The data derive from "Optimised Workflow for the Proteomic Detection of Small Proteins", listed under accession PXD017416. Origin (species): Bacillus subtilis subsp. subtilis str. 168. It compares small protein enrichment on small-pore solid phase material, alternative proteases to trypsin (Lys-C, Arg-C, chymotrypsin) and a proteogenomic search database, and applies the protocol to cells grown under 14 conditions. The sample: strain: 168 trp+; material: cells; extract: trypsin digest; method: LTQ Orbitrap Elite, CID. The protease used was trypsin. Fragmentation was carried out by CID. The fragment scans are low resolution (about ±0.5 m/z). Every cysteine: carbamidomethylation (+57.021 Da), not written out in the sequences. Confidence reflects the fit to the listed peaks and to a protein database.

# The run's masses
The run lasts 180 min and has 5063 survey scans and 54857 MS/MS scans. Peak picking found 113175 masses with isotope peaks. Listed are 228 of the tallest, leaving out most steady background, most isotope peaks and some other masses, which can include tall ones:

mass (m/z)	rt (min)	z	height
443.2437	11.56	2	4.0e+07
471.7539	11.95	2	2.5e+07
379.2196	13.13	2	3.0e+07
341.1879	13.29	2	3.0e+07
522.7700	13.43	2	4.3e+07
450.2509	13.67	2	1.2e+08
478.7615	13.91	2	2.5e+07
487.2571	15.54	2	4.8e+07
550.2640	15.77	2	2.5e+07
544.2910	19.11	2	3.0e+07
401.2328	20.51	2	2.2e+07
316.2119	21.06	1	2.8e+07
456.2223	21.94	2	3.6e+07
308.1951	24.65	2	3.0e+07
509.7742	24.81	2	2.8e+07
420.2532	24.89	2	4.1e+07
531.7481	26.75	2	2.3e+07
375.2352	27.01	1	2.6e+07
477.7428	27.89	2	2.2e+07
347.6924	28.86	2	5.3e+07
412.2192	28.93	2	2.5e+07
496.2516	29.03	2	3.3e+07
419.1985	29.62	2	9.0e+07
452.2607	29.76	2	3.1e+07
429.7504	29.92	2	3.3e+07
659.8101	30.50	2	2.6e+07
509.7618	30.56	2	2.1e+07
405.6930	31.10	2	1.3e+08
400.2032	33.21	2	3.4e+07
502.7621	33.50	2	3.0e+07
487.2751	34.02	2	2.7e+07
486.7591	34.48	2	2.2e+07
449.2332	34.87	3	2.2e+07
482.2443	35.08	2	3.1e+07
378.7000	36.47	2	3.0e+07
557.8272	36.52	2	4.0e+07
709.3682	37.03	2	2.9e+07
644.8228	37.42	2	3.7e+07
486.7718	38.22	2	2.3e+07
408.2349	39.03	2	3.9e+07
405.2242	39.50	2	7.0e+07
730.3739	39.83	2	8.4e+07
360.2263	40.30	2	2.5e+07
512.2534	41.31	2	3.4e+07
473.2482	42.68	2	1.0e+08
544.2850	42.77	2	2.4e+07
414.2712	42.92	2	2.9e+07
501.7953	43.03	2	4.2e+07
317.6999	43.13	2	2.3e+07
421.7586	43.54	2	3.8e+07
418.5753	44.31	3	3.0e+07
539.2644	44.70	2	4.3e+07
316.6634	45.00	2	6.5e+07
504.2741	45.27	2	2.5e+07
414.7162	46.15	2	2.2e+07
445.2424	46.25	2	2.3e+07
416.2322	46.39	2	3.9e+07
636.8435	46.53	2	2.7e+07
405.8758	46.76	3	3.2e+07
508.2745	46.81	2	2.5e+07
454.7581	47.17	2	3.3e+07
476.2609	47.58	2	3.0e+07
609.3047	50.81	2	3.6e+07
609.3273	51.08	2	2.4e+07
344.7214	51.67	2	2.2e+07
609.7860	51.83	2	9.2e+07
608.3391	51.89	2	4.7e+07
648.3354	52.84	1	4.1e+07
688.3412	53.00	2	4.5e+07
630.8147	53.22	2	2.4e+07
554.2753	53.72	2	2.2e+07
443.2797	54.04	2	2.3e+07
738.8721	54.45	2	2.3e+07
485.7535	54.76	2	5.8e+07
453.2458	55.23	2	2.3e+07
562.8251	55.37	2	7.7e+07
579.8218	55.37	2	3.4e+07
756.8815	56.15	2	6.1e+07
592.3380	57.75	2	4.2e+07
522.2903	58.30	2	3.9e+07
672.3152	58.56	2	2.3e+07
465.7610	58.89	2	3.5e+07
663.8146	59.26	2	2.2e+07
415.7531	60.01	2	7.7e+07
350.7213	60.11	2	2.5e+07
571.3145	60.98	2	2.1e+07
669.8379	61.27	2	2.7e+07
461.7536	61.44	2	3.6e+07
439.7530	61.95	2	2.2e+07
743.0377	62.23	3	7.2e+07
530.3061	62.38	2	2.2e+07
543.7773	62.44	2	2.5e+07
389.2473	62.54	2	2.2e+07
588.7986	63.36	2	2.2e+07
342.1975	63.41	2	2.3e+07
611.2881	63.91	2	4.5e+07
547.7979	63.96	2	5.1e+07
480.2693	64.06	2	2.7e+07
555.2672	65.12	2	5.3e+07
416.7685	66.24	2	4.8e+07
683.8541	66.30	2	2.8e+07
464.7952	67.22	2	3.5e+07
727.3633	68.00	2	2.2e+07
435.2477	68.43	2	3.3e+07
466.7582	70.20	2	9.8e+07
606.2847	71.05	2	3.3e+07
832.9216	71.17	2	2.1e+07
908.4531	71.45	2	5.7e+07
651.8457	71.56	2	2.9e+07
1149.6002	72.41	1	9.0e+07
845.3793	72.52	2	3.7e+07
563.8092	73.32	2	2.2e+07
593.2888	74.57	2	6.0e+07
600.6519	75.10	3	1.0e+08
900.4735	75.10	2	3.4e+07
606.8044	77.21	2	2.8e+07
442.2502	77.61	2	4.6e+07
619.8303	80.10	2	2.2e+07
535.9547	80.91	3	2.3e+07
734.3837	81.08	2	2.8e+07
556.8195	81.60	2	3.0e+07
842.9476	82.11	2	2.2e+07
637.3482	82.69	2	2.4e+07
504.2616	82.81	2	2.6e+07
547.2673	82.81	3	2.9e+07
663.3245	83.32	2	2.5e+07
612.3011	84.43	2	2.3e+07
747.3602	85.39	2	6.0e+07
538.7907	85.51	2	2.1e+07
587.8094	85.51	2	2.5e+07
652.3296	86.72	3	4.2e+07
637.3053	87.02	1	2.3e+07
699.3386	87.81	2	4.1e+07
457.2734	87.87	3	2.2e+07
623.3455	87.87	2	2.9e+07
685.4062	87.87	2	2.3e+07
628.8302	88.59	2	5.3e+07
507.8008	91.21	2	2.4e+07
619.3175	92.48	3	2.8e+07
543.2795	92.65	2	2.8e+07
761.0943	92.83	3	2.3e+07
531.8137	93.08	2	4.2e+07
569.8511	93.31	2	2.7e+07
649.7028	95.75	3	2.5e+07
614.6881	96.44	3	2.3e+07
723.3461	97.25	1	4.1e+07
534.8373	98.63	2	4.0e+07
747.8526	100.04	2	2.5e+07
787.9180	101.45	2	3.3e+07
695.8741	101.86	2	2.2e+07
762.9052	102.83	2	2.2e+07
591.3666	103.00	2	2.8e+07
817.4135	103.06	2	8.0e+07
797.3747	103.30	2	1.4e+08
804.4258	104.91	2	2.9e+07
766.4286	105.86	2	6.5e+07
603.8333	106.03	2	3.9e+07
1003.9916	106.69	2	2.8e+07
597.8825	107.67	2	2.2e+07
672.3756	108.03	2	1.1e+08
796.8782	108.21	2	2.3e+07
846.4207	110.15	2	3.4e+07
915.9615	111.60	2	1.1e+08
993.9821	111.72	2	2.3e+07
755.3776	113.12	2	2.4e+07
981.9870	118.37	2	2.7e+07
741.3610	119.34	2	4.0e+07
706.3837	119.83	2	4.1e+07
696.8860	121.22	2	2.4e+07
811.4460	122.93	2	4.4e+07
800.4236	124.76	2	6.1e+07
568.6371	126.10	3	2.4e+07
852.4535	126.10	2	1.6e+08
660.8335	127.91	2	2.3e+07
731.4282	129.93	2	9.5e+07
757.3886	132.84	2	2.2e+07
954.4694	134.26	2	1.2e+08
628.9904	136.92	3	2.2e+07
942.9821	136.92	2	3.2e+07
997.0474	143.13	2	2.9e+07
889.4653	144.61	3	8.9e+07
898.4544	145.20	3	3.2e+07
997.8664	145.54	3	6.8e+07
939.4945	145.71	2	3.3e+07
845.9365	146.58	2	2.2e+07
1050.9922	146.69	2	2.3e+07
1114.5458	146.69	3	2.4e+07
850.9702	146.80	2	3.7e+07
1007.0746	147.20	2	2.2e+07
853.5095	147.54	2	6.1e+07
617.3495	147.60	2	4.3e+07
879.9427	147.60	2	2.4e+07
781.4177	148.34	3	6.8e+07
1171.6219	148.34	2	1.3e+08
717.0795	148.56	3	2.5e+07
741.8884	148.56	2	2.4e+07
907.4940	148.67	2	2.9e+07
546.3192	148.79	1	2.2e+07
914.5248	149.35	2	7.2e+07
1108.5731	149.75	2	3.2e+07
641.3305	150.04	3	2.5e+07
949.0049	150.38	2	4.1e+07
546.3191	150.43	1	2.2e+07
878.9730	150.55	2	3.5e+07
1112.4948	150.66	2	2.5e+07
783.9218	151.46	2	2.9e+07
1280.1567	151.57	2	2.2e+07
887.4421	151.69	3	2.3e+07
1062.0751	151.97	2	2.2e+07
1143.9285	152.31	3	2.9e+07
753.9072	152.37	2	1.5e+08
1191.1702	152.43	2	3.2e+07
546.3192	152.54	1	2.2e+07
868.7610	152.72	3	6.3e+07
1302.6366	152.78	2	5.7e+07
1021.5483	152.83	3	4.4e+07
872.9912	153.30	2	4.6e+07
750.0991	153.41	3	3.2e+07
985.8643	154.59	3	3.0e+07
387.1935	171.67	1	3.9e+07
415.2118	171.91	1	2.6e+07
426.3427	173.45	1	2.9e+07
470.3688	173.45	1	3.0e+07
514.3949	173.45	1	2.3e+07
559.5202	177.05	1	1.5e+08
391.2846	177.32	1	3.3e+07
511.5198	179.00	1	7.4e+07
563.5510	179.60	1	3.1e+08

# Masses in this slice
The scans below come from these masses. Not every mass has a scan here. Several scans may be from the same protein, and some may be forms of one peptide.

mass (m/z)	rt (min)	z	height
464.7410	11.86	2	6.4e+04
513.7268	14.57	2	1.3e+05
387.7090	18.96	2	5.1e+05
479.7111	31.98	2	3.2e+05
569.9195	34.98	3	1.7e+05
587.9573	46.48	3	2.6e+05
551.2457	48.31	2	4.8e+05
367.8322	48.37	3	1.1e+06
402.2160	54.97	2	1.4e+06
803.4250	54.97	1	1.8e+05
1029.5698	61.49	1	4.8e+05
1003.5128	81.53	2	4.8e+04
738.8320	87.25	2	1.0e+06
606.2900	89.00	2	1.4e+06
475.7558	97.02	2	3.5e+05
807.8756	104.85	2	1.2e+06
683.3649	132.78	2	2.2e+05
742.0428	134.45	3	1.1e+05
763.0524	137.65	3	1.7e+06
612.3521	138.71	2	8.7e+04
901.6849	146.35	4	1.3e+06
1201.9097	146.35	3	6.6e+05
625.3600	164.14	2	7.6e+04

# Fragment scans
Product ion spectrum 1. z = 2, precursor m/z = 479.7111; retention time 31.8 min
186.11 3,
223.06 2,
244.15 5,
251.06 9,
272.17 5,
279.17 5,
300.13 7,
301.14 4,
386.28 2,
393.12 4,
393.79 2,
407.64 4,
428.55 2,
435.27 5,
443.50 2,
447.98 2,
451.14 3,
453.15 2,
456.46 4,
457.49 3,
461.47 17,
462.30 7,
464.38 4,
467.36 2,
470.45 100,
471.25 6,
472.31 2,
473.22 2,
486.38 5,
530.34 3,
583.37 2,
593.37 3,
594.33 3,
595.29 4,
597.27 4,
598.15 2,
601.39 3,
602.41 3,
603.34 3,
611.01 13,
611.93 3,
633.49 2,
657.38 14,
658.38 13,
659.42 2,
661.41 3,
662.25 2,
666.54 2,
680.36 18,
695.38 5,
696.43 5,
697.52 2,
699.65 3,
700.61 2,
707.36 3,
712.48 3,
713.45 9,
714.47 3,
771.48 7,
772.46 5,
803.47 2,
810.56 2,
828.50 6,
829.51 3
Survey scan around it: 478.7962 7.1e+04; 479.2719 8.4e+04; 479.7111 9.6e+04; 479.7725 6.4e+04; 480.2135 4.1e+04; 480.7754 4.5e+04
Rank 1: DYSEYPGK
Match probability: 0.50
Explained peaks:
186.11 3 (n/a),
223.06 2 (n/a),
244.15 5 (n/a),
251.06 9 (a2),
272.17 5 (n/a),
279.17 5 (b2),
300.13 7 (n/a),
301.14 4 (n/a),
386.28 2 (n/a),
393.12 4 (n/a),
393.79 2 (n/a),
407.64 4 (n/a),
428.55 2 (n/a),
435.27 5 (n/a),
443.50 2 (n/a),
447.98 2 (n/a),
451.14 3 (n/a),
453.15 2 (n/a),
456.46 4 (n/a),
457.49 3 (n/a),
461.47 17 (n/a),
462.30 7 (n/a),
464.38 4 (y4),
467.36 2 (n/a),
470.45 100 (prec-H2O++),
471.25 6 (n/a),
472.31 2 (n/a),
473.22 2 (n/a),
486.38 5 (n/a),
530.34 3 (n/a),
583.37 2 (n/a),
593.37 3 (y5),
594.33 3 (n/a),
595.29 4 (n/a),
597.27 4 (n/a),
598.15 2 (n/a),
601.39 3 (n/a),
602.41 3 (n/a),
603.34 3 (n/a),
611.01 13 (n/a),
611.93 3 (n/a),
633.49 2 (n/a),
657.38 14 (n/a),
658.38 13 (n/a),
659.42 2 (n/a),
661.41 3 (n/a),
662.25 2 (n/a),
666.54 2 (n/a),
680.36 18 (y6),
695.38 5 (n/a),
696.43 5 (n/a),
697.52 2 (n/a),
699.65 3 (n/a),
700.61 2 (n/a),
707.36 3 (n/a),
712.48 3 (n/a),
713.45 9 (n/a),
714.47 3 (n/a),
771.48 7 (n/a),
772.46 5 (n/a),
803.47 2 (n/a),
810.56 2 (n/a),
828.50 6 (n/a),
829.51 3 (n/a)

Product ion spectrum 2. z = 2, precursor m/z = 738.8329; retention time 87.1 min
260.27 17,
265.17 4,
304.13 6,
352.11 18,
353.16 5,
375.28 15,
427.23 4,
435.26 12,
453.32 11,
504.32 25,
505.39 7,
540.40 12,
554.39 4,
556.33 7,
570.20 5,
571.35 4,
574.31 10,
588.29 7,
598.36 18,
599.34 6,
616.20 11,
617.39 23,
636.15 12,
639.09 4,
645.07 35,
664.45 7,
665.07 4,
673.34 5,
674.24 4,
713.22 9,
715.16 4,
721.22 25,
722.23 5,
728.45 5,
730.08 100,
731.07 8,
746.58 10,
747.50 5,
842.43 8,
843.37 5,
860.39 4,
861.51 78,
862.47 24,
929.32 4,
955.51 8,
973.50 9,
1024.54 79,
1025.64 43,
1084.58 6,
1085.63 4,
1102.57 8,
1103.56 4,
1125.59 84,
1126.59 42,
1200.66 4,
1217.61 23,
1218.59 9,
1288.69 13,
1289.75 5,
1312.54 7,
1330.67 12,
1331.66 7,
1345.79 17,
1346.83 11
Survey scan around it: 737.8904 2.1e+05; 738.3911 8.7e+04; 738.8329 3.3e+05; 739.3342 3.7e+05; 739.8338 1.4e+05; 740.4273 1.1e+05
Rank 1: MGYTYDEIEDLK
Match probability: 0.99
Explained peaks:
260.27 17 (y2),
265.17 4 (n/a),
304.13 6 (n/a),
352.11 18 (b3),
353.16 5 (b3 isotope),
375.28 15 (y3),
427.23 4 (n/a),
435.26 12 (b4-H2O),
453.32 11 (b4),
504.32 25 (y4),
505.39 7 (y4 isotope),
540.40 12 (n/a),
554.39 4 (n/a),
556.33 7 (n/a),
570.20 5 (n/a),
571.35 4 (n/a),
574.31 10 (n/a),
588.29 7 (a5),
598.36 18 (b5-H2O),
599.34 6 (n/a),
616.20 11 (b5),
617.39 23 (y5),
636.15 12 (n/a),
639.09 4 (n/a),
645.07 35 (y10++),
664.45 7 (n/a),
665.07 4 (n/a),
673.34 5 (y11++),
674.24 4 (n/a),
713.22 9 (n/a),
715.16 4 (n/a),
721.22 25 (n/a),
722.23 5 (n/a),
728.45 5 (y6-H2O),
730.08 100 (prec-H2O++),
731.07 8 (n/a),
746.58 10 (y6),
747.50 5 (y6 isotope),
842.43 8 (b7-H2O),
843.37 5 (n/a),
860.39 4 (b7),
861.51 78 (y7),
862.47 24 (y7 isotope),
929.32 4 (n/a),
955.51 8 (b8-H2O),
973.50 9 (b8),
1024.54 79 (y8),
1025.64 43 (y8 isotope),
1084.58 6 (b9-H2O),
1085.63 4 (b9-H2O isotope),
1102.57 8 (b9),
1103.56 4 (b9 isotope),
1125.59 84 (y9),
1126.59 42 (y9 isotope),
1200.66 4 (n/a),
1217.61 23 (b10),
1218.59 9 (b10 isotope),
1288.69 13 (y10),
1289.75 5 (y10 isotope),
1312.54 7 (b11-H2O),
1330.67 12 (b11),
1331.66 7 (b11 isotope),
1345.79 17 (y11),
1346.83 11 (y11 isotope)

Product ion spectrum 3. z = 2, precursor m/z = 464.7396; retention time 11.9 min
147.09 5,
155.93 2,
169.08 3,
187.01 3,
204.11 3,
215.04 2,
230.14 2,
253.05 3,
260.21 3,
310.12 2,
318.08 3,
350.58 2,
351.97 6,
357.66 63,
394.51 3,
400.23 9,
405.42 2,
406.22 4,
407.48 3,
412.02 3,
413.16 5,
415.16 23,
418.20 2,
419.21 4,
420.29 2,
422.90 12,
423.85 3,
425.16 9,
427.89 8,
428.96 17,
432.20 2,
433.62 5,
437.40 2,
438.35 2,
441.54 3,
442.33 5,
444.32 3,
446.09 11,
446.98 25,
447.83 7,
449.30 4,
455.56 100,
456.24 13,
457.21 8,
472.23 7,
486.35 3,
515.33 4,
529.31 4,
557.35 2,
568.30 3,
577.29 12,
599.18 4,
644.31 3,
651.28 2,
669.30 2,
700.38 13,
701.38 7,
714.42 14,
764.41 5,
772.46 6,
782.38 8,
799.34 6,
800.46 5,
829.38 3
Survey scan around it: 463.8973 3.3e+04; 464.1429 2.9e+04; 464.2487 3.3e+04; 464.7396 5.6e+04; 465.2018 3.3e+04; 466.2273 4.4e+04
Rank 1: VDHDTTIK
Match probability: 0.85
Explained peaks:
147.09 5 (y1),
155.93 2 (n/a),
169.08 3 (n/a),
187.01 3 (a2),
204.11 3 (n/a),
215.04 2 (b2),
230.14 2 (n/a),
253.05 3 (n/a),
260.21 3 (y2),
310.12 2 (n/a),
318.08 3 (n/a),
350.58 2 (n/a),
351.97 6 (n/a),
357.66 63 (y6++),
394.51 3 (n/a),
400.23 9 (n/a),
405.42 2 (n/a),
406.22 4 (n/a),
407.48 3 (n/a),
412.02 3 (n/a),
413.16 5 (n/a),
415.16 23 (y7++),
418.20 2 (n/a),
419.21 4 (n/a),
420.29 2 (n/a),
422.90 12 (n/a),
423.85 3 (n/a),
425.16 9 (n/a),
427.89 8 (n/a),
428.96 17 (n/a),
432.20 2 (n/a),
433.62 5 (n/a),
437.40 2 (n/a),
438.35 2 (n/a),
441.54 3 (n/a),
442.33 5 (n/a),
444.32 3 (y4-H2O),
446.09 11 (n/a),
446.98 25 (n/a),
447.83 7 (n/a),
449.30 4 (n/a),
455.56 100 (prec-H2O++),
456.24 13 (n/a),
457.21 8 (n/a),
472.23 7 (n/a),
486.35 3 (n/a),
515.33 4 (n/a),
529.31 4 (n/a),
557.35 2 (n/a),
568.30 3 (b5),
577.29 12 (y5),
599.18 4 (n/a),
644.31 3 (n/a),
651.28 2 (b6-H2O),
669.30 2 (b6),
700.38 13 (n/a),
701.38 7 (n/a),
714.42 14 (y6),
764.41 5 (b7-H2O),
772.46 6 (n/a),
782.38 8 (b7),
799.34 6 (n/a),
800.46 5 (n/a),
829.38 3 (y7)

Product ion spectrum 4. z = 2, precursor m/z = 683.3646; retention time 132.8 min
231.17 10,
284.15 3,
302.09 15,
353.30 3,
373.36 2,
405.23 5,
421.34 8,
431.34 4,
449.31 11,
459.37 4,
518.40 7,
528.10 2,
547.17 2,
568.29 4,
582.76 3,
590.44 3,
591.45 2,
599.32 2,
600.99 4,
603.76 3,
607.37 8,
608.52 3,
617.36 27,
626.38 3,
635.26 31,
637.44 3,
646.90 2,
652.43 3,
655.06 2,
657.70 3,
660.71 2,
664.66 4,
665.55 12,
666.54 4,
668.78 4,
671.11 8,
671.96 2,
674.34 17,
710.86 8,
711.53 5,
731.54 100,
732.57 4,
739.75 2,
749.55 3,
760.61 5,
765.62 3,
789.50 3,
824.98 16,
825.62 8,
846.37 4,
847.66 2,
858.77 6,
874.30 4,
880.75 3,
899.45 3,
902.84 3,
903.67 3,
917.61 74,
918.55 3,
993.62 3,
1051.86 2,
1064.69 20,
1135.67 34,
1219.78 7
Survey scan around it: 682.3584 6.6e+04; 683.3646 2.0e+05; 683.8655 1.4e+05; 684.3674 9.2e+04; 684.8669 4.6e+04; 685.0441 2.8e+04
Rank 1: TEAFWPNFLLK
Match probability: 0.99
Explained peaks:
231.17 10 (b2),
284.15 3 (b3-H2O),
302.09 15 (b3),
353.30 3 (n/a),
373.36 2 (y3),
405.23 5 (n/a),
421.34 8 (a4),
431.34 4 (b4-H2O),
449.31 11 (b4),
459.37 4 (y7++),
518.40 7 (n/a),
528.10 2 (n/a),
547.17 2 (n/a),
568.29 4 (n/a),
582.76 3 (n/a),
590.44 3 (n/a),
591.45 2 (n/a),
599.32 2 (n/a),
600.99 4 (n/a),
603.76 3 (n/a),
607.37 8 (a5),
608.52 3 (n/a),
617.36 27 (b5-H2O),
626.38 3 (n/a),
635.26 31 (b5),
637.44 3 (n/a),
646.90 2 (n/a),
652.43 3 (n/a),
655.06 2 (n/a),
657.70 3 (n/a),
660.71 2 (n/a),
664.66 4 (n/a),
665.55 12 (n/a),
666.54 4 (n/a),
668.78 4 (n/a),
671.11 8 (n/a),
671.96 2 (n/a),
674.34 17 (prec-H2O++),
710.86 8 (n/a),
711.53 5 (n/a),
731.54 100 (y6),
732.57 4 (y6 isotope),
739.75 2 (n/a),
749.55 3 (n/a),
760.61 5 (n/a),
765.62 3 (n/a),
789.50 3 (n/a),
824.98 16 (n/a),
825.62 8 (n/a),
846.37 4 (b7),
847.66 2 (n/a),
858.77 6 (n/a),
874.30 4 (n/a),
880.75 3 (n/a),
899.45 3 (n/a),
902.84 3 (n/a),
903.67 3 (n/a),
917.61 74 (y7),
918.55 3 (y7 isotope),
993.62 3 (b8),
1051.86 2 (n/a),
1064.69 20 (y8),
1135.67 34 (y9),
1219.78 7 (b10)

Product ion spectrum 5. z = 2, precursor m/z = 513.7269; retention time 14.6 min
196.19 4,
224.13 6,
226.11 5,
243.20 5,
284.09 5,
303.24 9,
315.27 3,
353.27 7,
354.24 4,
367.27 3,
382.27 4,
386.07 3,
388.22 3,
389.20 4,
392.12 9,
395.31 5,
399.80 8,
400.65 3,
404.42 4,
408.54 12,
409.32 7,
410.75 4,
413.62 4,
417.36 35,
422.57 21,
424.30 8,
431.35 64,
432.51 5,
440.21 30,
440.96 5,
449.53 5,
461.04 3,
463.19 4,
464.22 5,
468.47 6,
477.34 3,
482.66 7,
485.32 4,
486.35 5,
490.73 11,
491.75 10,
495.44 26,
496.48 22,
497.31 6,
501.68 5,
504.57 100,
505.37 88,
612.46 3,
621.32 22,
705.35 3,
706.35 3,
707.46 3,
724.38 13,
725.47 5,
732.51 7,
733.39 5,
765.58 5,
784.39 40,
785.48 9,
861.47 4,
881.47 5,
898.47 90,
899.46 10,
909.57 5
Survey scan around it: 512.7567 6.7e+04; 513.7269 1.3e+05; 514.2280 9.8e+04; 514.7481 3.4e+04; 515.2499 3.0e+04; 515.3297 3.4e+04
Rank 1: KNYGCTHF
Match probability: 0.99
Explained peaks:
196.19 4 (n/a),
224.13 6 (n/a),
226.11 5 (b2-NH3),
243.20 5 (b2),
284.09 5 (n/a),
303.24 9 (y2),
315.27 3 (n/a),
353.27 7 (n/a),
354.24 4 (n/a),
367.27 3 (n/a),
382.27 4 (n/a),
386.07 3 (n/a),
388.22 3 (b3-H2O),
389.20 4 (b3-NH3),
392.12 9 (n/a),
395.31 5 (n/a),
399.80 8 (n/a),
400.65 3 (n/a),
404.42 4 (n/a),
408.54 12 (n/a),
409.32 7 (n/a),
410.75 4 (n/a),
413.62 4 (n/a),
417.36 35 (n/a),
422.57 21 (n/a),
424.30 8 (n/a),
431.35 64 (b7++),
432.51 5 (n/a),
440.21 30 (n/a),
440.96 5 (n/a),
449.53 5 (n/a),
461.04 3 (n/a),
463.19 4 (n/a),
464.22 5 (n/a),
468.47 6 (n/a),
477.34 3 (n/a),
482.66 7 (n/a),
485.32 4 (n/a),
486.35 5 (n/a),
490.73 11 (n/a),
491.75 10 (n/a),
495.44 26 (n/a),
496.48 22 (n/a),
497.31 6 (n/a),
501.68 5 (n/a),
504.57 100 (prec-H2O++),
505.37 88 (n/a),
612.46 3 (n/a),
621.32 22 (y5),
705.35 3 (n/a),
706.35 3 (b6-H2O),
707.46 3 (n/a),
724.38 13 (b6),
725.47 5 (b6 isotope),
732.51 7 (n/a),
733.39 5 (n/a),
765.58 5 (n/a),
784.39 40 (y6),
785.48 9 (y6 isotope),
861.47 4 (b7),
881.47 5 (y7-NH3),
898.47 90 (y7),
899.46 10 (y7 isotope),
909.57 5 (n/a)

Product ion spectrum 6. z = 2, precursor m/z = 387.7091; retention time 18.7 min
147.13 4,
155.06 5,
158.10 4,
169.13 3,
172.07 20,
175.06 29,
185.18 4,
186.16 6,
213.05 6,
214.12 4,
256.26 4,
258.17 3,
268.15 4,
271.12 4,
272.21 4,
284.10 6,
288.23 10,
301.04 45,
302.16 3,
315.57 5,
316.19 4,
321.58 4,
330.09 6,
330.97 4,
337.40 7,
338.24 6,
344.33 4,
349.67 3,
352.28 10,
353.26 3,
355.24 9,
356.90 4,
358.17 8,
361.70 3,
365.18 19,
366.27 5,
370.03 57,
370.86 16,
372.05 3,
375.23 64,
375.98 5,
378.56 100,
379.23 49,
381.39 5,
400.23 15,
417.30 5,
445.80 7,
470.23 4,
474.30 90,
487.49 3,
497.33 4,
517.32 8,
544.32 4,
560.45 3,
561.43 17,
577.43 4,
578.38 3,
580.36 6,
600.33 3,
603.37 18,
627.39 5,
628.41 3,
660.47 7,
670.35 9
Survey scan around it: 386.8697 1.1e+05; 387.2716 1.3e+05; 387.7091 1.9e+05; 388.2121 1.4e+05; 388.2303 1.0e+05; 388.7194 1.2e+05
Rank 1: NGEVSIR
Match probability: 0.99
Explained peaks:
147.13 4 (n/a),
155.06 5 (b2-NH3),
158.10 4 (y1-NH3),
169.13 3 (n/a),
172.07 20 (b2),
175.06 29 (y1),
185.18 4 (n/a),
186.16 6 (n/a),
213.05 6 (n/a),
214.12 4 (n/a),
256.26 4 (n/a),
258.17 3 (n/a),
268.15 4 (n/a),
271.12 4 (n/a),
272.21 4 (n/a),
284.10 6 (b3-NH3),
288.23 10 (y2),
301.04 45 (b3),
302.16 3 (n/a),
315.57 5 (n/a),
316.19 4 (n/a),
321.58 4 (n/a),
330.09 6 (n/a),
330.97 4 (n/a),
337.40 7 (n/a),
338.24 6 (n/a),
344.33 4 (n/a),
349.67 3 (n/a),
352.28 10 (n/a),
353.26 3 (n/a),
355.24 9 (n/a),
356.90 4 (n/a),
358.17 8 (y3-NH3),
361.70 3 (n/a),
365.18 19 (n/a),
366.27 5 (n/a),
370.03 57 (n/a),
370.86 16 (n/a),
372.05 3 (n/a),
375.23 64 (y3),
375.98 5 (n/a),
378.56 100 (prec-H2O++),
379.23 49 (n/a),
381.39 5 (n/a),
400.23 15 (b4),
417.30 5 (n/a),
445.80 7 (n/a),
470.23 4 (b5-NH3),
474.30 90 (y4),
487.49 3 (n/a),
497.33 4 (n/a),
517.32 8 (n/a),
544.32 4 (n/a),
560.45 3 (n/a),
561.43 17 (n/a),
577.43 4 (n/a),
578.38 3 (n/a),
580.36 6 (n/a),
600.33 3 (b6),
603.37 18 (y5),
627.39 5 (n/a),
628.41 3 (n/a),
660.47 7 (y6),
670.35 9 (n/a)

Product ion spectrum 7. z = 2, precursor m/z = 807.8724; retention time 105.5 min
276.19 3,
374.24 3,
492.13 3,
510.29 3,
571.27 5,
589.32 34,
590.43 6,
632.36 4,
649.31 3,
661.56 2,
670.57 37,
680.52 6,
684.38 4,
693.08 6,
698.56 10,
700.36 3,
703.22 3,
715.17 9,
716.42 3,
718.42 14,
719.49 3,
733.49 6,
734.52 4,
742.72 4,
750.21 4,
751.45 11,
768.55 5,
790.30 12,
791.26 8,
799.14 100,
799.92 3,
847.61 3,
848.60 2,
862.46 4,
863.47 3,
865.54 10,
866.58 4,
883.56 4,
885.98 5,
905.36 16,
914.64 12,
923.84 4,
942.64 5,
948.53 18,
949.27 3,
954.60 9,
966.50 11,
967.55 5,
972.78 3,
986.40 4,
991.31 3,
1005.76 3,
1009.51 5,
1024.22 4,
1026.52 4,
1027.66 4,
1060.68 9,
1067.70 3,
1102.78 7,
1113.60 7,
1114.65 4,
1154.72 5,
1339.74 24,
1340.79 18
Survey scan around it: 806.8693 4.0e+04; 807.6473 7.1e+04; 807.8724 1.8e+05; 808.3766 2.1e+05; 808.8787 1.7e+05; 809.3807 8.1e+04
Rank 1: QFPEFTFEPSETR
Match probability: 0.99
Explained peaks:
276.19 3 (n/a),
374.24 3 (n/a),
492.13 3 (n/a),
510.29 3 (n/a),
571.27 5 (y5-H2O),
589.32 34 (y5),
590.43 6 (y5 isotope),
632.36 4 (b5-NH3),
649.31 3 (b5),
661.56 2 (n/a),
670.57 37 (y11++),
680.52 6 (n/a),
684.38 4 (n/a),
693.08 6 (n/a),
698.56 10 (n/a),
700.36 3 (y6-H2O),
703.22 3 (n/a),
715.17 9 (n/a),
716.42 3 (n/a),
718.42 14 (y6),
719.49 3 (y6 isotope),
733.49 6 (b6-NH3),
734.52 4 (n/a),
742.72 4 (n/a),
750.21 4 (n/a),
751.45 11 (n/a),
768.55 5 (n/a),
790.30 12 (n/a),
791.26 8 (n/a),
799.14 100 (prec-H2O++),
799.92 3 (n/a),
847.61 3 (n/a),
848.60 2 (n/a),
862.46 4 (n/a),
863.47 3 (n/a),
865.54 10 (y7),
866.58 4 (y7 isotope),
883.56 4 (n/a),
885.98 5 (n/a),
905.36 16 (n/a),
914.64 12 (n/a),
923.84 4 (n/a),
942.64 5 (n/a),
948.53 18 (y8-H2O),
949.27 3 (n/a),
954.60 9 (n/a),
966.50 11 (y8),
967.55 5 (y8 isotope),
972.78 3 (n/a),
986.40 4 (n/a),
991.31 3 (n/a),
1005.76 3 (n/a),
1009.51 5 (b8-NH3),
1024.22 4 (n/a),
1026.52 4 (b8),
1027.66 4 (n/a),
1060.68 9 (n/a),
1067.70 3 (n/a),
1102.78 7 (n/a),
1113.60 7 (y9),
1114.65 4 (y9 isotope),
1154.72 5 (n/a),
1339.74 24 (y11),
1340.79 18 (y11 isotope)

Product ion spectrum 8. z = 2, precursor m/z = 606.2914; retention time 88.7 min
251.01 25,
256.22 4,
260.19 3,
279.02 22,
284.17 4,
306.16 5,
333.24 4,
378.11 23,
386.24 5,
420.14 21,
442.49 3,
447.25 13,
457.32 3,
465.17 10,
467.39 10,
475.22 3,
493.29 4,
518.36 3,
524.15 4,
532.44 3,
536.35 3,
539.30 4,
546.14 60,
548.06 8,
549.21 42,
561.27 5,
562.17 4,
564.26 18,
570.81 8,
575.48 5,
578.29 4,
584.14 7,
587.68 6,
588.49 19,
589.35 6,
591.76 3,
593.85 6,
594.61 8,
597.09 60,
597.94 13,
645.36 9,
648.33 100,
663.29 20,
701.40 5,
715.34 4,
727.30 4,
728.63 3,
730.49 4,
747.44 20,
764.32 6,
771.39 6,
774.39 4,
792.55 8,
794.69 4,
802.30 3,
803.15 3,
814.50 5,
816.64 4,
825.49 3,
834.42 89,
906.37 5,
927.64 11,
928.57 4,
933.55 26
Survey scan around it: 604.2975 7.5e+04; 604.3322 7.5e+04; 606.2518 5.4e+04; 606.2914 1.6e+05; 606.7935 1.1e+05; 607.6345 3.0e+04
Rank 1: DYVSVVENMR
Match probability: 0.99
Explained peaks:
251.01 25 (a2),
256.22 4 (n/a),
260.19 3 (n/a),
279.02 22 (b2),
284.17 4 (n/a),
306.16 5 (y2),
333.24 4 (n/a),
378.11 23 (b3),
386.24 5 (n/a),
420.14 21 (y3),
442.49 3 (n/a),
447.25 13 (b4-H2O),
457.32 3 (n/a),
465.17 10 (b4),
467.39 10 (y8++),
475.22 3 (n/a),
493.29 4 (n/a),
518.36 3 (n/a),
524.15 4 (n/a),
532.44 3 (n/a),
536.35 3 (n/a),
539.30 4 (n/a),
546.14 60 (b5-H2O),
548.06 8 (n/a),
549.21 42 (y4),
561.27 5 (n/a),
562.17 4 (n/a),
564.26 18 (b5),
570.81 8 (n/a),
575.48 5 (n/a),
578.29 4 (n/a),
584.14 7 (n/a),
587.68 6 (n/a),
588.49 19 (n/a),
589.35 6 (n/a),
591.76 3 (n/a),
593.85 6 (n/a),
594.61 8 (n/a),
597.09 60 (prec-H2O++),
597.94 13 (n/a),
645.36 9 (b6-H2O),
648.33 100 (y5),
663.29 20 (b6),
701.40 5 (n/a),
715.34 4 (n/a),
727.30 4 (n/a),
728.63 3 (n/a),
730.49 4 (n/a),
747.44 20 (y6),
764.32 6 (a7),
771.39 6 (n/a),
774.39 4 (b7-H2O),
792.55 8 (n/a),
794.69 4 (n/a),
802.30 3 (n/a),
803.15 3 (n/a),
814.50 5 (n/a),
816.64 4 (n/a),
825.49 3 (n/a),
834.42 89 (y7),
906.37 5 (b8),
927.64 11 (n/a),
928.57 4 (n/a),
933.55 26 (y8)

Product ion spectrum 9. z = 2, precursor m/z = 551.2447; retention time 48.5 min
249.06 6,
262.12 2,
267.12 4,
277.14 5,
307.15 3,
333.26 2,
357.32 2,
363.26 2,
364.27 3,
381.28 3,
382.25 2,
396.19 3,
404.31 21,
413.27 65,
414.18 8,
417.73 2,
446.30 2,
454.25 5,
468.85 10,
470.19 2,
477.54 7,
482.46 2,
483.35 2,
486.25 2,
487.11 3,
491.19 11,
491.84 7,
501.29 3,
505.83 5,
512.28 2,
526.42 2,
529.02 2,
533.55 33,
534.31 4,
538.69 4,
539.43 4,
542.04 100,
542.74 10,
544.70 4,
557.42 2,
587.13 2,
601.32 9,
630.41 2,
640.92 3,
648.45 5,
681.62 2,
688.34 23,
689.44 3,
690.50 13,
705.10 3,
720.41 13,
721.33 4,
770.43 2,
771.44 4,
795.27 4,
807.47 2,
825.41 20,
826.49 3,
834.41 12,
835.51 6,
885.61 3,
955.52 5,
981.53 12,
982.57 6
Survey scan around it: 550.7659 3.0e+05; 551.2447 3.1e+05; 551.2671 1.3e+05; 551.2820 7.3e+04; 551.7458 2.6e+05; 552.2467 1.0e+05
Rank 1: FEHSFFCK
Match probability: 0.99
Explained peaks:
249.06 6 (n/a),
262.12 2 (n/a),
267.12 4 (n/a),
277.14 5 (b2),
307.15 3 (y2),
333.26 2 (n/a),
357.32 2 (n/a),
363.26 2 (n/a),
364.27 3 (n/a),
381.28 3 (n/a),
382.25 2 (n/a),
396.19 3 (b3-H2O),
404.31 21 (y6-H2O++),
413.27 65 (y6++),
414.18 8 (b3),
417.73 2 (n/a),
446.30 2 (n/a),
454.25 5 (y3),
468.85 10 (y7-H2O++),
470.19 2 (n/a),
477.54 7 (n/a),
482.46 2 (n/a),
483.35 2 (n/a),
486.25 2 (n/a),
487.11 3 (n/a),
491.19 11 (n/a),
491.84 7 (n/a),
501.29 3 (b4),
505.83 5 (n/a),
512.28 2 (n/a),
526.42 2 (n/a),
529.02 2 (n/a),
533.55 33 (n/a),
534.31 4 (n/a),
538.69 4 (n/a),
539.43 4 (n/a),
542.04 100 (prec-H2O++),
542.74 10 (n/a),
544.70 4 (n/a),
557.42 2 (n/a),
587.13 2 (n/a),
601.32 9 (y4),
630.41 2 (n/a),
640.92 3 (n/a),
648.45 5 (b5),
681.62 2 (n/a),
688.34 23 (y5),
689.44 3 (y5 isotope),
690.50 13 (n/a),
705.10 3 (n/a),
720.41 13 (n/a),
721.33 4 (n/a),
770.43 2 (n/a),
771.44 4 (n/a),
795.27 4 (n/a),
807.47 2 (y6-H2O),
825.41 20 (y6),
826.49 3 (y6 isotope),
834.41 12 (n/a),
835.51 6 (n/a),
885.61 3 (n/a),
955.52 5 (b7),
981.53 12 (n/a),
982.57 6 (n/a)

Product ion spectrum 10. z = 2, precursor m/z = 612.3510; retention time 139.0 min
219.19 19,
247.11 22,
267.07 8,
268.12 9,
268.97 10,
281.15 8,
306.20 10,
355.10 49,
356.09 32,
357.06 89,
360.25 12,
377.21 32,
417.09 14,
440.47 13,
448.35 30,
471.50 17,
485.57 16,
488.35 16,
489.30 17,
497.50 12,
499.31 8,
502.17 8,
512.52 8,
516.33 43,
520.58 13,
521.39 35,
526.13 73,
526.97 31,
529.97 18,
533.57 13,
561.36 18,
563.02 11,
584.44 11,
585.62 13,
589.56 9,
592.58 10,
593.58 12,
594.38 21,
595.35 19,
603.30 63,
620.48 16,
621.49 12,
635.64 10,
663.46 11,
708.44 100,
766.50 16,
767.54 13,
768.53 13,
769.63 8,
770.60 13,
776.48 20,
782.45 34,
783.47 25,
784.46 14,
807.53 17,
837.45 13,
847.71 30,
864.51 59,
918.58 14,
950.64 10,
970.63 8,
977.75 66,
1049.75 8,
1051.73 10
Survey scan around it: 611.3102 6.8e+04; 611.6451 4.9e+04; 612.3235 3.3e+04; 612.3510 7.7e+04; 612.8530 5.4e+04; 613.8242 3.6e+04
Rank 1: VFLGVFLAAMR
Match probability: 0.99
Explained peaks:
219.19 19 (a2),
247.11 22 (b2),
267.07 8 (n/a),
268.12 9 (n/a),
268.97 10 (n/a),
281.15 8 (n/a),
306.20 10 (y2),
355.10 49 (y6++),
356.09 32 (n/a),
357.06 89 (n/a),
360.25 12 (b3),
377.21 32 (y3),
417.09 14 (n/a),
440.47 13 (n/a),
448.35 30 (y4),
471.50 17 (n/a),
485.57 16 (n/a),
488.35 16 (a5),
489.30 17 (y9++),
497.50 12 (n/a),
499.31 8 (b5-NH3),
502.17 8 (n/a),
512.52 8 (n/a),
516.33 43 (b5),
520.58 13 (n/a),
521.39 35 (n/a),
526.13 73 (n/a),
526.97 31 (n/a),
529.97 18 (n/a),
533.57 13 (n/a),
561.36 18 (y5),
563.02 11 (y10++),
584.44 11 (n/a),
585.62 13 (n/a),
589.56 9 (n/a),
592.58 10 (n/a),
593.58 12 (n/a),
594.38 21 (n/a),
595.35 19 (n/a),
603.30 63 (prec-H2O++),
620.48 16 (n/a),
621.49 12 (n/a),
635.64 10 (n/a),
663.46 11 (b6),
708.44 100 (y6),
766.50 16 (n/a),
767.54 13 (n/a),
768.53 13 (n/a),
769.63 8 (n/a),
770.60 13 (n/a),
776.48 20 (b7),
782.45 34 (n/a),
783.47 25 (n/a),
784.46 14 (n/a),
807.53 17 (y7),
837.45 13 (n/a),
847.71 30 (n/a),
864.51 59 (y8),
918.58 14 (b9),
950.64 10 (n/a),
970.63 8 (n/a),
977.75 66 (y9),
1049.75 8 (b10),
1051.73 10 (n/a)

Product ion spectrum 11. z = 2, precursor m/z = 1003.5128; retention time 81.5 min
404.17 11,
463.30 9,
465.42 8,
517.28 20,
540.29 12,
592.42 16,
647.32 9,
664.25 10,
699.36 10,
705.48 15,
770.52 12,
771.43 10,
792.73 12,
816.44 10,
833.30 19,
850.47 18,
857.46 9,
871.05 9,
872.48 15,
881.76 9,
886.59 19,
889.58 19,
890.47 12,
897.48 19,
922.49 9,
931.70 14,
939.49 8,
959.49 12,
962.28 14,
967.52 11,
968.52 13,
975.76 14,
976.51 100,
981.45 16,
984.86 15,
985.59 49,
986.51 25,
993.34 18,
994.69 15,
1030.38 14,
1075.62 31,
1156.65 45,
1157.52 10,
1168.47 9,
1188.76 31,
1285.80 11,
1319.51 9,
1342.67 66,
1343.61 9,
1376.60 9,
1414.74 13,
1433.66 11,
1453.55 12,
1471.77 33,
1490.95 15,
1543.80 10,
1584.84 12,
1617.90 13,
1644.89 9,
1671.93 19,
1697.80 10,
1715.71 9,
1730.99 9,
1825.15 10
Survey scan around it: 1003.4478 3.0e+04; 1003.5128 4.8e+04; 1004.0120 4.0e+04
Rank 1: IITTSGGGMLVSNDEAAIEK
Match probability: 0.99
Explained peaks:
404.17 11 (n/a),
463.30 9 (n/a),
465.42 8 (n/a),
517.28 20 (n/a),
540.29 12 (n/a),
592.42 16 (n/a),
647.32 9 (n/a),
664.25 10 (n/a),
699.36 10 (n/a),
705.48 15 (n/a),
770.52 12 (n/a),
771.43 10 (n/a),
792.73 12 (n/a),
816.44 10 (n/a),
833.30 19 (n/a),
850.47 18 (n/a),
857.46 9 (n/a),
871.05 9 (n/a),
872.48 15 (y8-NH3),
881.76 9 (n/a),
886.59 19 (n/a),
889.58 19 (y8),
890.47 12 (y8 isotope),
897.48 19 (n/a),
922.49 9 (n/a),
931.70 14 (b10),
939.49 8 (n/a),
959.49 12 (y9-NH3),
962.28 14 (n/a),
967.52 11 (n/a),
968.52 13 (n/a),
975.76 14 (n/a),
976.51 100 (y9),
981.45 16 (n/a),
984.86 15 (n/a),
985.59 49 (n/a),
986.51 25 (n/a),
993.34 18 (n/a),
994.69 15 (prec-H2O++),
1030.38 14 (n/a),
1075.62 31 (y10),
1156.65 45 (n/a),
1157.52 10 (n/a),
1168.47 9 (n/a),
1188.76 31 (y11),
1285.80 11 (n/a),
1319.51 9 (n/a),
1342.67 66 (n/a),
1343.61 9 (n/a),
1376.60 9 (y13),
1414.74 13 (n/a),
1433.66 11 (y14),
1453.55 12 (n/a),
1471.77 33 (n/a),
1490.95 15 (y15),
1543.80 10 (n/a),
1584.84 12 (n/a),
1617.90 13 (b17),
1644.89 9 (n/a),
1671.93 19 (n/a),
1697.80 10 (n/a),
1715.71 9 (n/a),
1730.99 9 (b18),
1825.15 10 (n/a)

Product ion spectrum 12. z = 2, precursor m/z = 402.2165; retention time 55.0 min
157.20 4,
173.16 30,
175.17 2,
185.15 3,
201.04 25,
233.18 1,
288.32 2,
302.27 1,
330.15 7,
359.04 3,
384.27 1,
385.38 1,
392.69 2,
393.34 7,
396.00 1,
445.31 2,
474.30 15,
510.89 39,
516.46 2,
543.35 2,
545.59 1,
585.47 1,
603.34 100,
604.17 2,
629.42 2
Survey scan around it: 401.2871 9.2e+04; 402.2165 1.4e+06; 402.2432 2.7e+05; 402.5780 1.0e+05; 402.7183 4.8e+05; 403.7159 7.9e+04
Rank 1: VTEDAIR
Match probability: 0.99
Explained peaks:
157.20 4 (y1-H2O),
173.16 30 (a2),
175.17 2 (n/a),
185.15 3 (n/a),
201.04 25 (b2),
233.18 1 (n/a),
288.32 2 (n/a),
302.27 1 (n/a),
330.15 7 (b3),
359.04 3 (y3),
384.27 1 (n/a),
385.38 1 (n/a),
392.69 2 (n/a),
393.34 7 (prec-H2O++),
396.00 1 (n/a),
445.31 2 (n/a),
474.30 15 (y4),
510.89 39 (n/a),
516.46 2 (n/a),
543.35 2 (n/a),
545.59 1 (n/a),
585.47 1 (n/a),
603.34 100 (y5),
604.17 2 (y5 isotope),
629.42 2 (b6)

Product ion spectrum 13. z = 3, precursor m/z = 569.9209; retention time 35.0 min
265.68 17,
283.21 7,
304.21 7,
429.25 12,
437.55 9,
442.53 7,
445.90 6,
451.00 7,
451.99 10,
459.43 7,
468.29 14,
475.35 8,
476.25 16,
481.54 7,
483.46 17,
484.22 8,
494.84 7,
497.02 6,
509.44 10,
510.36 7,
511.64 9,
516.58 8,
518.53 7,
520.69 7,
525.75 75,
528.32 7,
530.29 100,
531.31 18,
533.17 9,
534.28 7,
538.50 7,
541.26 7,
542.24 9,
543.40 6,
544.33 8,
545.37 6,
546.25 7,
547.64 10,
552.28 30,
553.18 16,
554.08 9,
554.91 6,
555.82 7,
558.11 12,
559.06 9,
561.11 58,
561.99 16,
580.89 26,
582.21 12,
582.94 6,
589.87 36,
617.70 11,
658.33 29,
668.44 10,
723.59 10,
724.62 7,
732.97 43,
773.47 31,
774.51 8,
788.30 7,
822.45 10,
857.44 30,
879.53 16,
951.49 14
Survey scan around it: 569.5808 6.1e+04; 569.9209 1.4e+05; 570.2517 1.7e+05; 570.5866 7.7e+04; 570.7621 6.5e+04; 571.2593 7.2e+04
Rank 1: no reliable match

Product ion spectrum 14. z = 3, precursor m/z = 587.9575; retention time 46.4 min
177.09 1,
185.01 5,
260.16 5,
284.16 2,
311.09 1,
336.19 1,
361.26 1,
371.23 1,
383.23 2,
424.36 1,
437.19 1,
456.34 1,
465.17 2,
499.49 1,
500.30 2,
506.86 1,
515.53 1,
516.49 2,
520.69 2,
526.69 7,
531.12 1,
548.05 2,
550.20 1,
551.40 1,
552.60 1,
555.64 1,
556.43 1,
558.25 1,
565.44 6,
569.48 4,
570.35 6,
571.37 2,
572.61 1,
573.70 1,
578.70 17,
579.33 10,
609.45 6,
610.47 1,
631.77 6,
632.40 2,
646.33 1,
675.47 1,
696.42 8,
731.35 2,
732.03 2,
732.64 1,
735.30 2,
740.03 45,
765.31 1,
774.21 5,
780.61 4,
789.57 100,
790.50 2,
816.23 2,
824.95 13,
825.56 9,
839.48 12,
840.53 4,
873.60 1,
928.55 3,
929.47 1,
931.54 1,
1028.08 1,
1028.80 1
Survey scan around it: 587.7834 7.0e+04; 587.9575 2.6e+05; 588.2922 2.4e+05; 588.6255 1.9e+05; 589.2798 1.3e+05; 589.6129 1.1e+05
Rank 1: IAVSEACTNAVQHAYK
Match probability: 0.99
Explained peaks:
177.09 1 (n/a),
185.01 5 (b2),
260.16 5 (n/a),
284.16 2 (n/a),
311.09 1 (n/a),
336.19 1 (n/a),
361.26 1 (n/a),
371.23 1 (n/a),
383.23 2 (n/a),
424.36 1 (n/a),
437.19 1 (n/a),
456.34 1 (n/a),
465.17 2 (n/a),
499.49 1 (n/a),
500.30 2 (n/a),
506.86 1 (n/a),
515.53 1 (n/a),
516.49 2 (n/a),
520.69 2 (n/a),
526.69 7 (y14+++),
531.12 1 (n/a),
548.05 2 (n/a),
550.20 1 (n/a),
551.40 1 (n/a),
552.60 1 (n/a),
555.64 1 (n/a),
556.43 1 (n/a),
558.25 1 (n/a),
565.44 6 (n/a),
569.48 4 (n/a),
570.35 6 (n/a),
571.37 2 (n/a),
572.61 1 (n/a),
573.70 1 (n/a),
578.70 17 (n/a),
579.33 10 (n/a),
609.45 6 (n/a),
610.47 1 (n/a),
631.77 6 (y11++),
632.40 2 (n/a),
646.33 1 (n/a),
675.47 1 (n/a),
696.42 8 (y12++),
731.35 2 (n/a),
732.03 2 (n/a),
732.64 1 (n/a),
735.30 2 (n/a),
740.03 45 (y13++),
765.31 1 (n/a),
774.21 5 (n/a),
780.61 4 (n/a),
789.57 100 (y14++),
790.50 2 (n/a),
816.23 2 (n/a),
824.95 13 (y15++),
825.56 9 (n/a),
839.48 12 (n/a),
840.53 4 (n/a),
873.60 1 (n/a),
928.55 3 (n/a),
929.47 1 (n/a),
931.54 1 (n/a),
1028.08 1 (n/a),
1028.80 1 (n/a)

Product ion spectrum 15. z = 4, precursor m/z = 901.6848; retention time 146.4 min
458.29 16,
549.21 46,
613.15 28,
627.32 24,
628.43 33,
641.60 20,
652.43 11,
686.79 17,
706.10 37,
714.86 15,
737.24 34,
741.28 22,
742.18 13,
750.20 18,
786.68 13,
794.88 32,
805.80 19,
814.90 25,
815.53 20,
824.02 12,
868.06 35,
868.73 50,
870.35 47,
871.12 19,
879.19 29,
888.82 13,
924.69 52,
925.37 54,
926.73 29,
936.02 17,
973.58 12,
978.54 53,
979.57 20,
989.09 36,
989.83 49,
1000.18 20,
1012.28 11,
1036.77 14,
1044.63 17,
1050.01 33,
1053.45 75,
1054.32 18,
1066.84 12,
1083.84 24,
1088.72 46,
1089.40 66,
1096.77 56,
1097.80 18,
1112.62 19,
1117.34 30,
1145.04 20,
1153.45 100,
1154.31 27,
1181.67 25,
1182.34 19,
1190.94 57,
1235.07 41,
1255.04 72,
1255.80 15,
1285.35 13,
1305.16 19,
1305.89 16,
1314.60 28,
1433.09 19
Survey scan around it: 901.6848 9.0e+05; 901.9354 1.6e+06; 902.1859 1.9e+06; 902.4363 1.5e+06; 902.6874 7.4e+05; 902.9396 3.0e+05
Rank 1: DHAGVGDYYGTYEAQELFDTFKPEELGITPLK
Match probability: 0.99
Explained peaks:
458.29 16 (y4),
549.21 46 (n/a),
613.15 28 (y11++),
627.32 24 (n/a),
628.43 33 (y6),
641.60 20 (n/a),
652.43 11 (b7),
686.79 17 (n/a),
706.10 37 (n/a),
714.86 15 (b13++),
737.24 34 (y13++),
741.28 22 (n/a),
742.18 13 (n/a),
750.20 18 (n/a),
786.68 13 (n/a),
794.88 32 (n/a),
805.80 19 (n/a),
814.90 25 (n/a),
815.53 20 (b8),
824.02 12 (n/a),
868.06 35 (y15++),
868.73 50 (n/a),
870.35 47 (n/a),
871.12 19 (n/a),
879.19 29 (b16++),
888.82 13 (n/a),
924.69 52 (y16++),
925.37 54 (n/a),
926.73 29 (n/a),
936.02 17 (n/a),
973.58 12 (n/a),
978.54 53 (b9),
979.57 20 (b9 isotope),
989.09 36 (y17++),
989.83 49 (n/a),
1000.18 20 (b18-H2O++),
1012.28 11 (n/a),
1036.77 14 (n/a),
1044.63 17 (n/a),
1050.01 33 (n/a),
1053.45 75 (y18++),
1054.32 18 (n/a),
1066.84 12 (b19++),
1083.84 24 (n/a),
1088.72 46 (y19++),
1089.40 66 (n/a),
1096.77 56 (y10),
1097.80 18 (y10 isotope),
1112.62 19 (n/a),
1117.34 30 (b20++),
1145.04 20 (n/a),
1153.45 100 (y20++ or b31+++),
1154.31 27 (n/a),
1181.67 25 (b21-H2O++),
1182.34 19 (n/a),
1190.94 57 (b21++),
1235.07 41 (y21++),
1255.04 72 (b22++),
1255.80 15 (n/a),
1285.35 13 (y22++),
1305.16 19 (n/a),
1305.89 16 (n/a),
1314.60 28 (n/a),
1433.09 19 (n/a)

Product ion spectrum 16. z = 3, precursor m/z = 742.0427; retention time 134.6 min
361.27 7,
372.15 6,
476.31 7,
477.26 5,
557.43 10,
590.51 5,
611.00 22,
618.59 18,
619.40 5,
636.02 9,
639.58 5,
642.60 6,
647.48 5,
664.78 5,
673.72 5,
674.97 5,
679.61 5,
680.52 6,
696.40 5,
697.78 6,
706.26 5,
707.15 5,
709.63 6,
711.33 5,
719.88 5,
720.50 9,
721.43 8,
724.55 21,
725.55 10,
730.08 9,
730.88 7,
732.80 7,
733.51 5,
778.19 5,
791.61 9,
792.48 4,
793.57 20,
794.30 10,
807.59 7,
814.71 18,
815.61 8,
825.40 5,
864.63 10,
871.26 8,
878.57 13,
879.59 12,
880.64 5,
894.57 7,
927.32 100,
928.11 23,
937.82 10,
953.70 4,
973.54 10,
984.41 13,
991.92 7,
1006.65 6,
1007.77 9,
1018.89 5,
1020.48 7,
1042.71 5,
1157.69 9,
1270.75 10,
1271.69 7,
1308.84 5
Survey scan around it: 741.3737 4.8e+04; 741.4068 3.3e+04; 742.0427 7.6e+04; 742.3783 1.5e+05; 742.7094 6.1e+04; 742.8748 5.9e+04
Rank 1: not identified

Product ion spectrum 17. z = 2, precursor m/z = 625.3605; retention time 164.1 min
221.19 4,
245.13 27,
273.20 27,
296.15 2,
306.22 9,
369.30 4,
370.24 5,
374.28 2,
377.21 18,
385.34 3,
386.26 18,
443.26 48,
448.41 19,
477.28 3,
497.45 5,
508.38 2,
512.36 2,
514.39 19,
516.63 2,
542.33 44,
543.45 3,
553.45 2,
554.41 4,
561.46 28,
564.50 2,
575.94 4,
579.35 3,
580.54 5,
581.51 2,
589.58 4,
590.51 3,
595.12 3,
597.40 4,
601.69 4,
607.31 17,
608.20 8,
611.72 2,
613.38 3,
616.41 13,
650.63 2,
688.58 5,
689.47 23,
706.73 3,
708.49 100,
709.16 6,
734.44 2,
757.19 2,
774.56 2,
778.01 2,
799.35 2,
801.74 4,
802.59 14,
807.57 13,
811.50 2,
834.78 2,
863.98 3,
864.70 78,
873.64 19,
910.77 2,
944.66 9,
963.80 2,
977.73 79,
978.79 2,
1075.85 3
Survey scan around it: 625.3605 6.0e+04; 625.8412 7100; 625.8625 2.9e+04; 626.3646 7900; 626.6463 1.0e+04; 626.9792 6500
Against scan 10, this peptide measures about 26.02 Da heavier. Shared peaks include that scan's y2, y3, y4, y5, y6, y7, y8 and y9. Moved by the same mass: that scan's b2 to 273.20, b3 to 386.26, b5 to 542.33, b6 to 689.47, b7 to 802.59.
Rank 1: [+26.0157]-VFLGVFLAAMR
Match probability: 0.90
Explained peaks:
221.19 4 (n/a),
245.13 27 (a2),
273.20 27 (b2),
296.15 2 (n/a),
306.22 9 (y2),
369.30 4 (n/a),
370.24 5 (n/a),
374.28 2 (n/a),
377.21 18 (y3),
385.34 3 (n/a),
386.26 18 (b3),
443.26 48 (b4),
448.41 19 (y4),
477.28 3 (n/a),
497.45 5 (n/a),
508.38 2 (n/a),
512.36 2 (n/a),
514.39 19 (a5),
516.63 2 (n/a),
542.33 44 (b5),
543.45 3 (n/a),
553.45 2 (n/a),
554.41 4 (n/a),
561.46 28 (y5),
564.50 2 (n/a),
575.94 4 (n/a),
579.35 3 (n/a),
580.54 5 (n/a),
581.51 2 (n/a),
589.58 4 (n/a),
590.51 3 (n/a),
595.12 3 (n/a),
597.40 4 (n/a),
601.69 4 (n/a),
607.31 17 (n/a),
608.20 8 (n/a),
611.72 2 (n/a),
613.38 3 (n/a),
616.41 13 (prec-H2O++),
650.63 2 (n/a),
688.58 5 (n/a),
689.47 23 (b6),
706.73 3 (n/a),
708.49 100 (y6),
709.16 6 (n/a),
734.44 2 (n/a),
757.19 2 (n/a),
774.56 2 (n/a),
778.01 2 (n/a),
799.35 2 (n/a),
801.74 4 (n/a),
802.59 14 (b7),
807.57 13 (y7),
811.50 2 (n/a),
834.78 2 (n/a),
863.98 3 (n/a),
864.70 78 (y8),
873.64 19 (b8),
910.77 2 (n/a),
944.66 9 (b9),
963.80 2 (n/a),
977.73 79 (y9),
978.79 2 (y9 isotope),
1075.85 3 (b10)

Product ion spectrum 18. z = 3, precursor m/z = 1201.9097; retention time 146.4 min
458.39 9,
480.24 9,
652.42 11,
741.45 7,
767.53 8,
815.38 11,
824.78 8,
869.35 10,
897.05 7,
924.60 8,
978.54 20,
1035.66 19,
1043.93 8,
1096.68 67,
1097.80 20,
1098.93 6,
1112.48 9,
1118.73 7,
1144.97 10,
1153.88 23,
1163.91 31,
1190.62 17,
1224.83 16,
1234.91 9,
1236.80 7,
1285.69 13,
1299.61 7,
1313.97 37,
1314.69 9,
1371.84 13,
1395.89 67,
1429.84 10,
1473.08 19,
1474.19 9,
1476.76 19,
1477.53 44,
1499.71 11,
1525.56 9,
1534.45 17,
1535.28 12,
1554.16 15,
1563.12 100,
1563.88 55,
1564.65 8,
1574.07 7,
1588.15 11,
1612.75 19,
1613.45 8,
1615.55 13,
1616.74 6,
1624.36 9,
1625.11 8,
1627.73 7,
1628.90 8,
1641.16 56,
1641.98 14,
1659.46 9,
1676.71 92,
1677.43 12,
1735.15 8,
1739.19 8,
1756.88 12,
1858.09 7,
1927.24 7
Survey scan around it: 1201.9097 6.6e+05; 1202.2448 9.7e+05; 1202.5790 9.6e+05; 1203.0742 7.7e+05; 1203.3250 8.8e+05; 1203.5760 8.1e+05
Same neutral mass as scan 15, at another charge and at about the same time. The peaks in common include that scan's b7, b8, b9, b21++, y4, y10, y16++ and y21++.
Rank 1: DHAGVGDYYGTYEAQELFDTFKPEELGITPLK
Match probability: 0.99
Explained peaks:
458.39 9 (y4),
480.24 9 (b5),
652.42 11 (b7),
741.45 7 (y7),
767.53 8 (n/a),
815.38 11 (b8),
824.78 8 (n/a),
869.35 10 (b23+++),
897.05 7 (n/a),
924.60 8 (y16++),
978.54 20 (b9),
1035.66 19 (b10),
1043.93 8 (n/a),
1096.68 67 (y10),
1097.80 20 (y10 isotope),
1098.93 6 (n/a),
1112.48 9 (n/a),
1118.73 7 (n/a),
1144.97 10 (n/a),
1153.88 23 (n/a),
1163.91 31 (y31+++),
1190.62 17 (b21++),
1224.83 16 (y11),
1234.91 9 (y21++),
1236.80 7 (n/a),
1285.69 13 (n/a),
1299.61 7 (b12),
1313.97 37 (y23++),
1314.69 9 (n/a),
1371.84 13 (y12),
1395.89 67 (n/a),
1429.84 10 (n/a),
1473.08 19 (y13),
1474.19 9 (y13 isotope),
1476.76 19 (y25++),
1477.53 44 (n/a),
1499.71 11 (b14),
1525.56 9 (y26-H2O++),
1534.45 17 (y26++),
1535.28 12 (n/a),
1554.16 15 (n/a),
1563.12 100 (y27++),
1563.88 55 (n/a),
1564.65 8 (n/a),
1574.07 7 (b28++),
1588.15 11 (y14),
1612.75 19 (y28++),
1613.45 8 (n/a),
1615.55 13 (b29-H2O++),
1616.74 6 (n/a),
1624.36 9 (b29++),
1625.11 8 (n/a),
1627.73 7 (b15),
1628.90 8 (b15 isotope),
1641.16 56 (y29++),
1641.98 14 (n/a),
1659.46 9 (n/a),
1676.71 92 (y30++),
1677.43 12 (n/a),
1735.15 8 (y15),
1739.19 8 (n/a),
1756.88 12 (b16),
1858.09 7 (n/a),
1927.24 7 (n/a)

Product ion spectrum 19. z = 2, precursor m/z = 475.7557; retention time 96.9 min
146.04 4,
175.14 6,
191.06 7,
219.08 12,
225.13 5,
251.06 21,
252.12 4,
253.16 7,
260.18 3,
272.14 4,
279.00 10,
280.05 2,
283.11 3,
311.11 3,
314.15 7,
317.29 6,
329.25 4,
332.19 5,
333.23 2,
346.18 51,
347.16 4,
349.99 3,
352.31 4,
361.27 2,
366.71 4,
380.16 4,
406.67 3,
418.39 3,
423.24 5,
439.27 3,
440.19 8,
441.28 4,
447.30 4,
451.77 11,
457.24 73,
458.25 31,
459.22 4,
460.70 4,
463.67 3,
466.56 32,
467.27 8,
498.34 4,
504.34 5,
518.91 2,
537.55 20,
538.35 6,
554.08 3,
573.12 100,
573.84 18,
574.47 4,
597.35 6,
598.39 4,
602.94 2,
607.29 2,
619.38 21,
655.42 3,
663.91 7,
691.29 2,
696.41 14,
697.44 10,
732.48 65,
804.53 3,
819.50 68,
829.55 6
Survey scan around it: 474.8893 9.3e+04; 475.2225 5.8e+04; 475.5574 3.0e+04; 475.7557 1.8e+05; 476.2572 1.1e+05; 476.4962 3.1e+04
Rank 1: MSIDMLIK
Match probability: 0.99
Explained peaks:
146.04 4 (n/a),
175.14 6 (n/a),
191.06 7 (a2),
219.08 12 (b2),
225.13 5 (n/a),
251.06 21 (n/a),
252.12 4 (n/a),
253.16 7 (n/a),
260.18 3 (y2),
272.14 4 (n/a),
279.00 10 (n/a),
280.05 2 (n/a),
283.11 3 (n/a),
311.11 3 (n/a),
314.15 7 (b3-H2O),
317.29 6 (n/a),
329.25 4 (n/a),
332.19 5 (b3),
333.23 2 (n/a),
346.18 51 (n/a),
347.16 4 (n/a),
349.99 3 (n/a),
352.31 4 (n/a),
361.27 2 (n/a),
366.71 4 (n/a),
380.16 4 (n/a),
406.67 3 (n/a),
418.39 3 (n/a),
423.24 5 (n/a),
439.27 3 (n/a),
440.19 8 (n/a),
441.28 4 (n/a),
447.30 4 (b4),
451.77 11 (n/a),
457.24 73 (n/a),
458.25 31 (n/a),
459.22 4 (n/a),
460.70 4 (n/a),
463.67 3 (n/a),
466.56 32 (prec-H2O++),
467.27 8 (n/a),
498.34 4 (n/a),
504.34 5 (y4),
518.91 2 (n/a),
537.55 20 (n/a),
538.35 6 (n/a),
554.08 3 (n/a),
573.12 100 (n/a),
573.84 18 (n/a),
574.47 4 (n/a),
597.35 6 (n/a),
598.39 4 (n/a),
602.94 2 (n/a),
607.29 2 (n/a),
619.38 21 (y5),
655.42 3 (n/a),
663.91 7 (n/a),
691.29 2 (b6),
696.41 14 (n/a),
697.44 10 (n/a),
732.48 65 (y6),
804.53 3 (b7),
819.50 68 (y7),
829.55 6 (n/a)

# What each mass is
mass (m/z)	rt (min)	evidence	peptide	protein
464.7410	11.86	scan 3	VDHDTTIK	rsbW
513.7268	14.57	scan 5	KNYGCTHF	sat (or a close relative)
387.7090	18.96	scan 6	NGEVSIR	rsbW
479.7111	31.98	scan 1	DYSEYPGK (uncertain)	qcrC, if the peptide is right
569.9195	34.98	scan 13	not assigned	-
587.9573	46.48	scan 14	IAVSEACTNAVQHAYK	rsbW
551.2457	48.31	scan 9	FEHSFFCK	sat
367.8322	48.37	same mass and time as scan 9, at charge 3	FEHSFFCK	sat
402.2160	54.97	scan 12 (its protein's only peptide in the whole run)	VTEDAIR	yqgI (rests on one peptide)
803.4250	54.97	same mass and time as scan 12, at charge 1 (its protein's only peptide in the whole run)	VTEDAIR	yqgI (rests on one peptide)
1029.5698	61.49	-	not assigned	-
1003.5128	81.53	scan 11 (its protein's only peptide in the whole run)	IITTSGGGMLVSNDEAAIEK	epsN (rests on one peptide)
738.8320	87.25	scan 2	MGYTYDEIEDLK	rsbW
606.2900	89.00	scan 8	DYVSVVENMR	sat
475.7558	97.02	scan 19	MSIDMLIK	yokJ
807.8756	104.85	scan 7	QFPEFTFEPSETR	sat
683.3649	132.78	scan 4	TEAFWPNFLLK	qcrC
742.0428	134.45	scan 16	not assigned	-
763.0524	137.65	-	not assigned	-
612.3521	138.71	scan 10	VFLGVFLAAMR	sat
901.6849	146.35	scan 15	DHAGVGDYYGTYEAQELFDTFKPEELGITPLK	sat
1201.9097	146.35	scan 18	DHAGVGDYYGTYEAQELFDTFKPEELGITPLK	sat
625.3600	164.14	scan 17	[+26.0157]-VFLGVFLAAMR	sat

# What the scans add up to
- Scans 2, 3, 6 and 14: 4 peptides of Serine-protein kinase RsbW (rsbW, P17904). These scans cover residues 33-60, 64-70 and 148-155 of its 160 residues.
- Scans 5, 7, 8, 9, 10, 15, 17 and 18: 6 peptides of Sulfate adenylyltransferase (sat, O34764). These scans cover residues 56-65, 158-170, 244-254, 269-276 and 281-320 of its 382 residues. 1 of the peptides could also come from a close relative.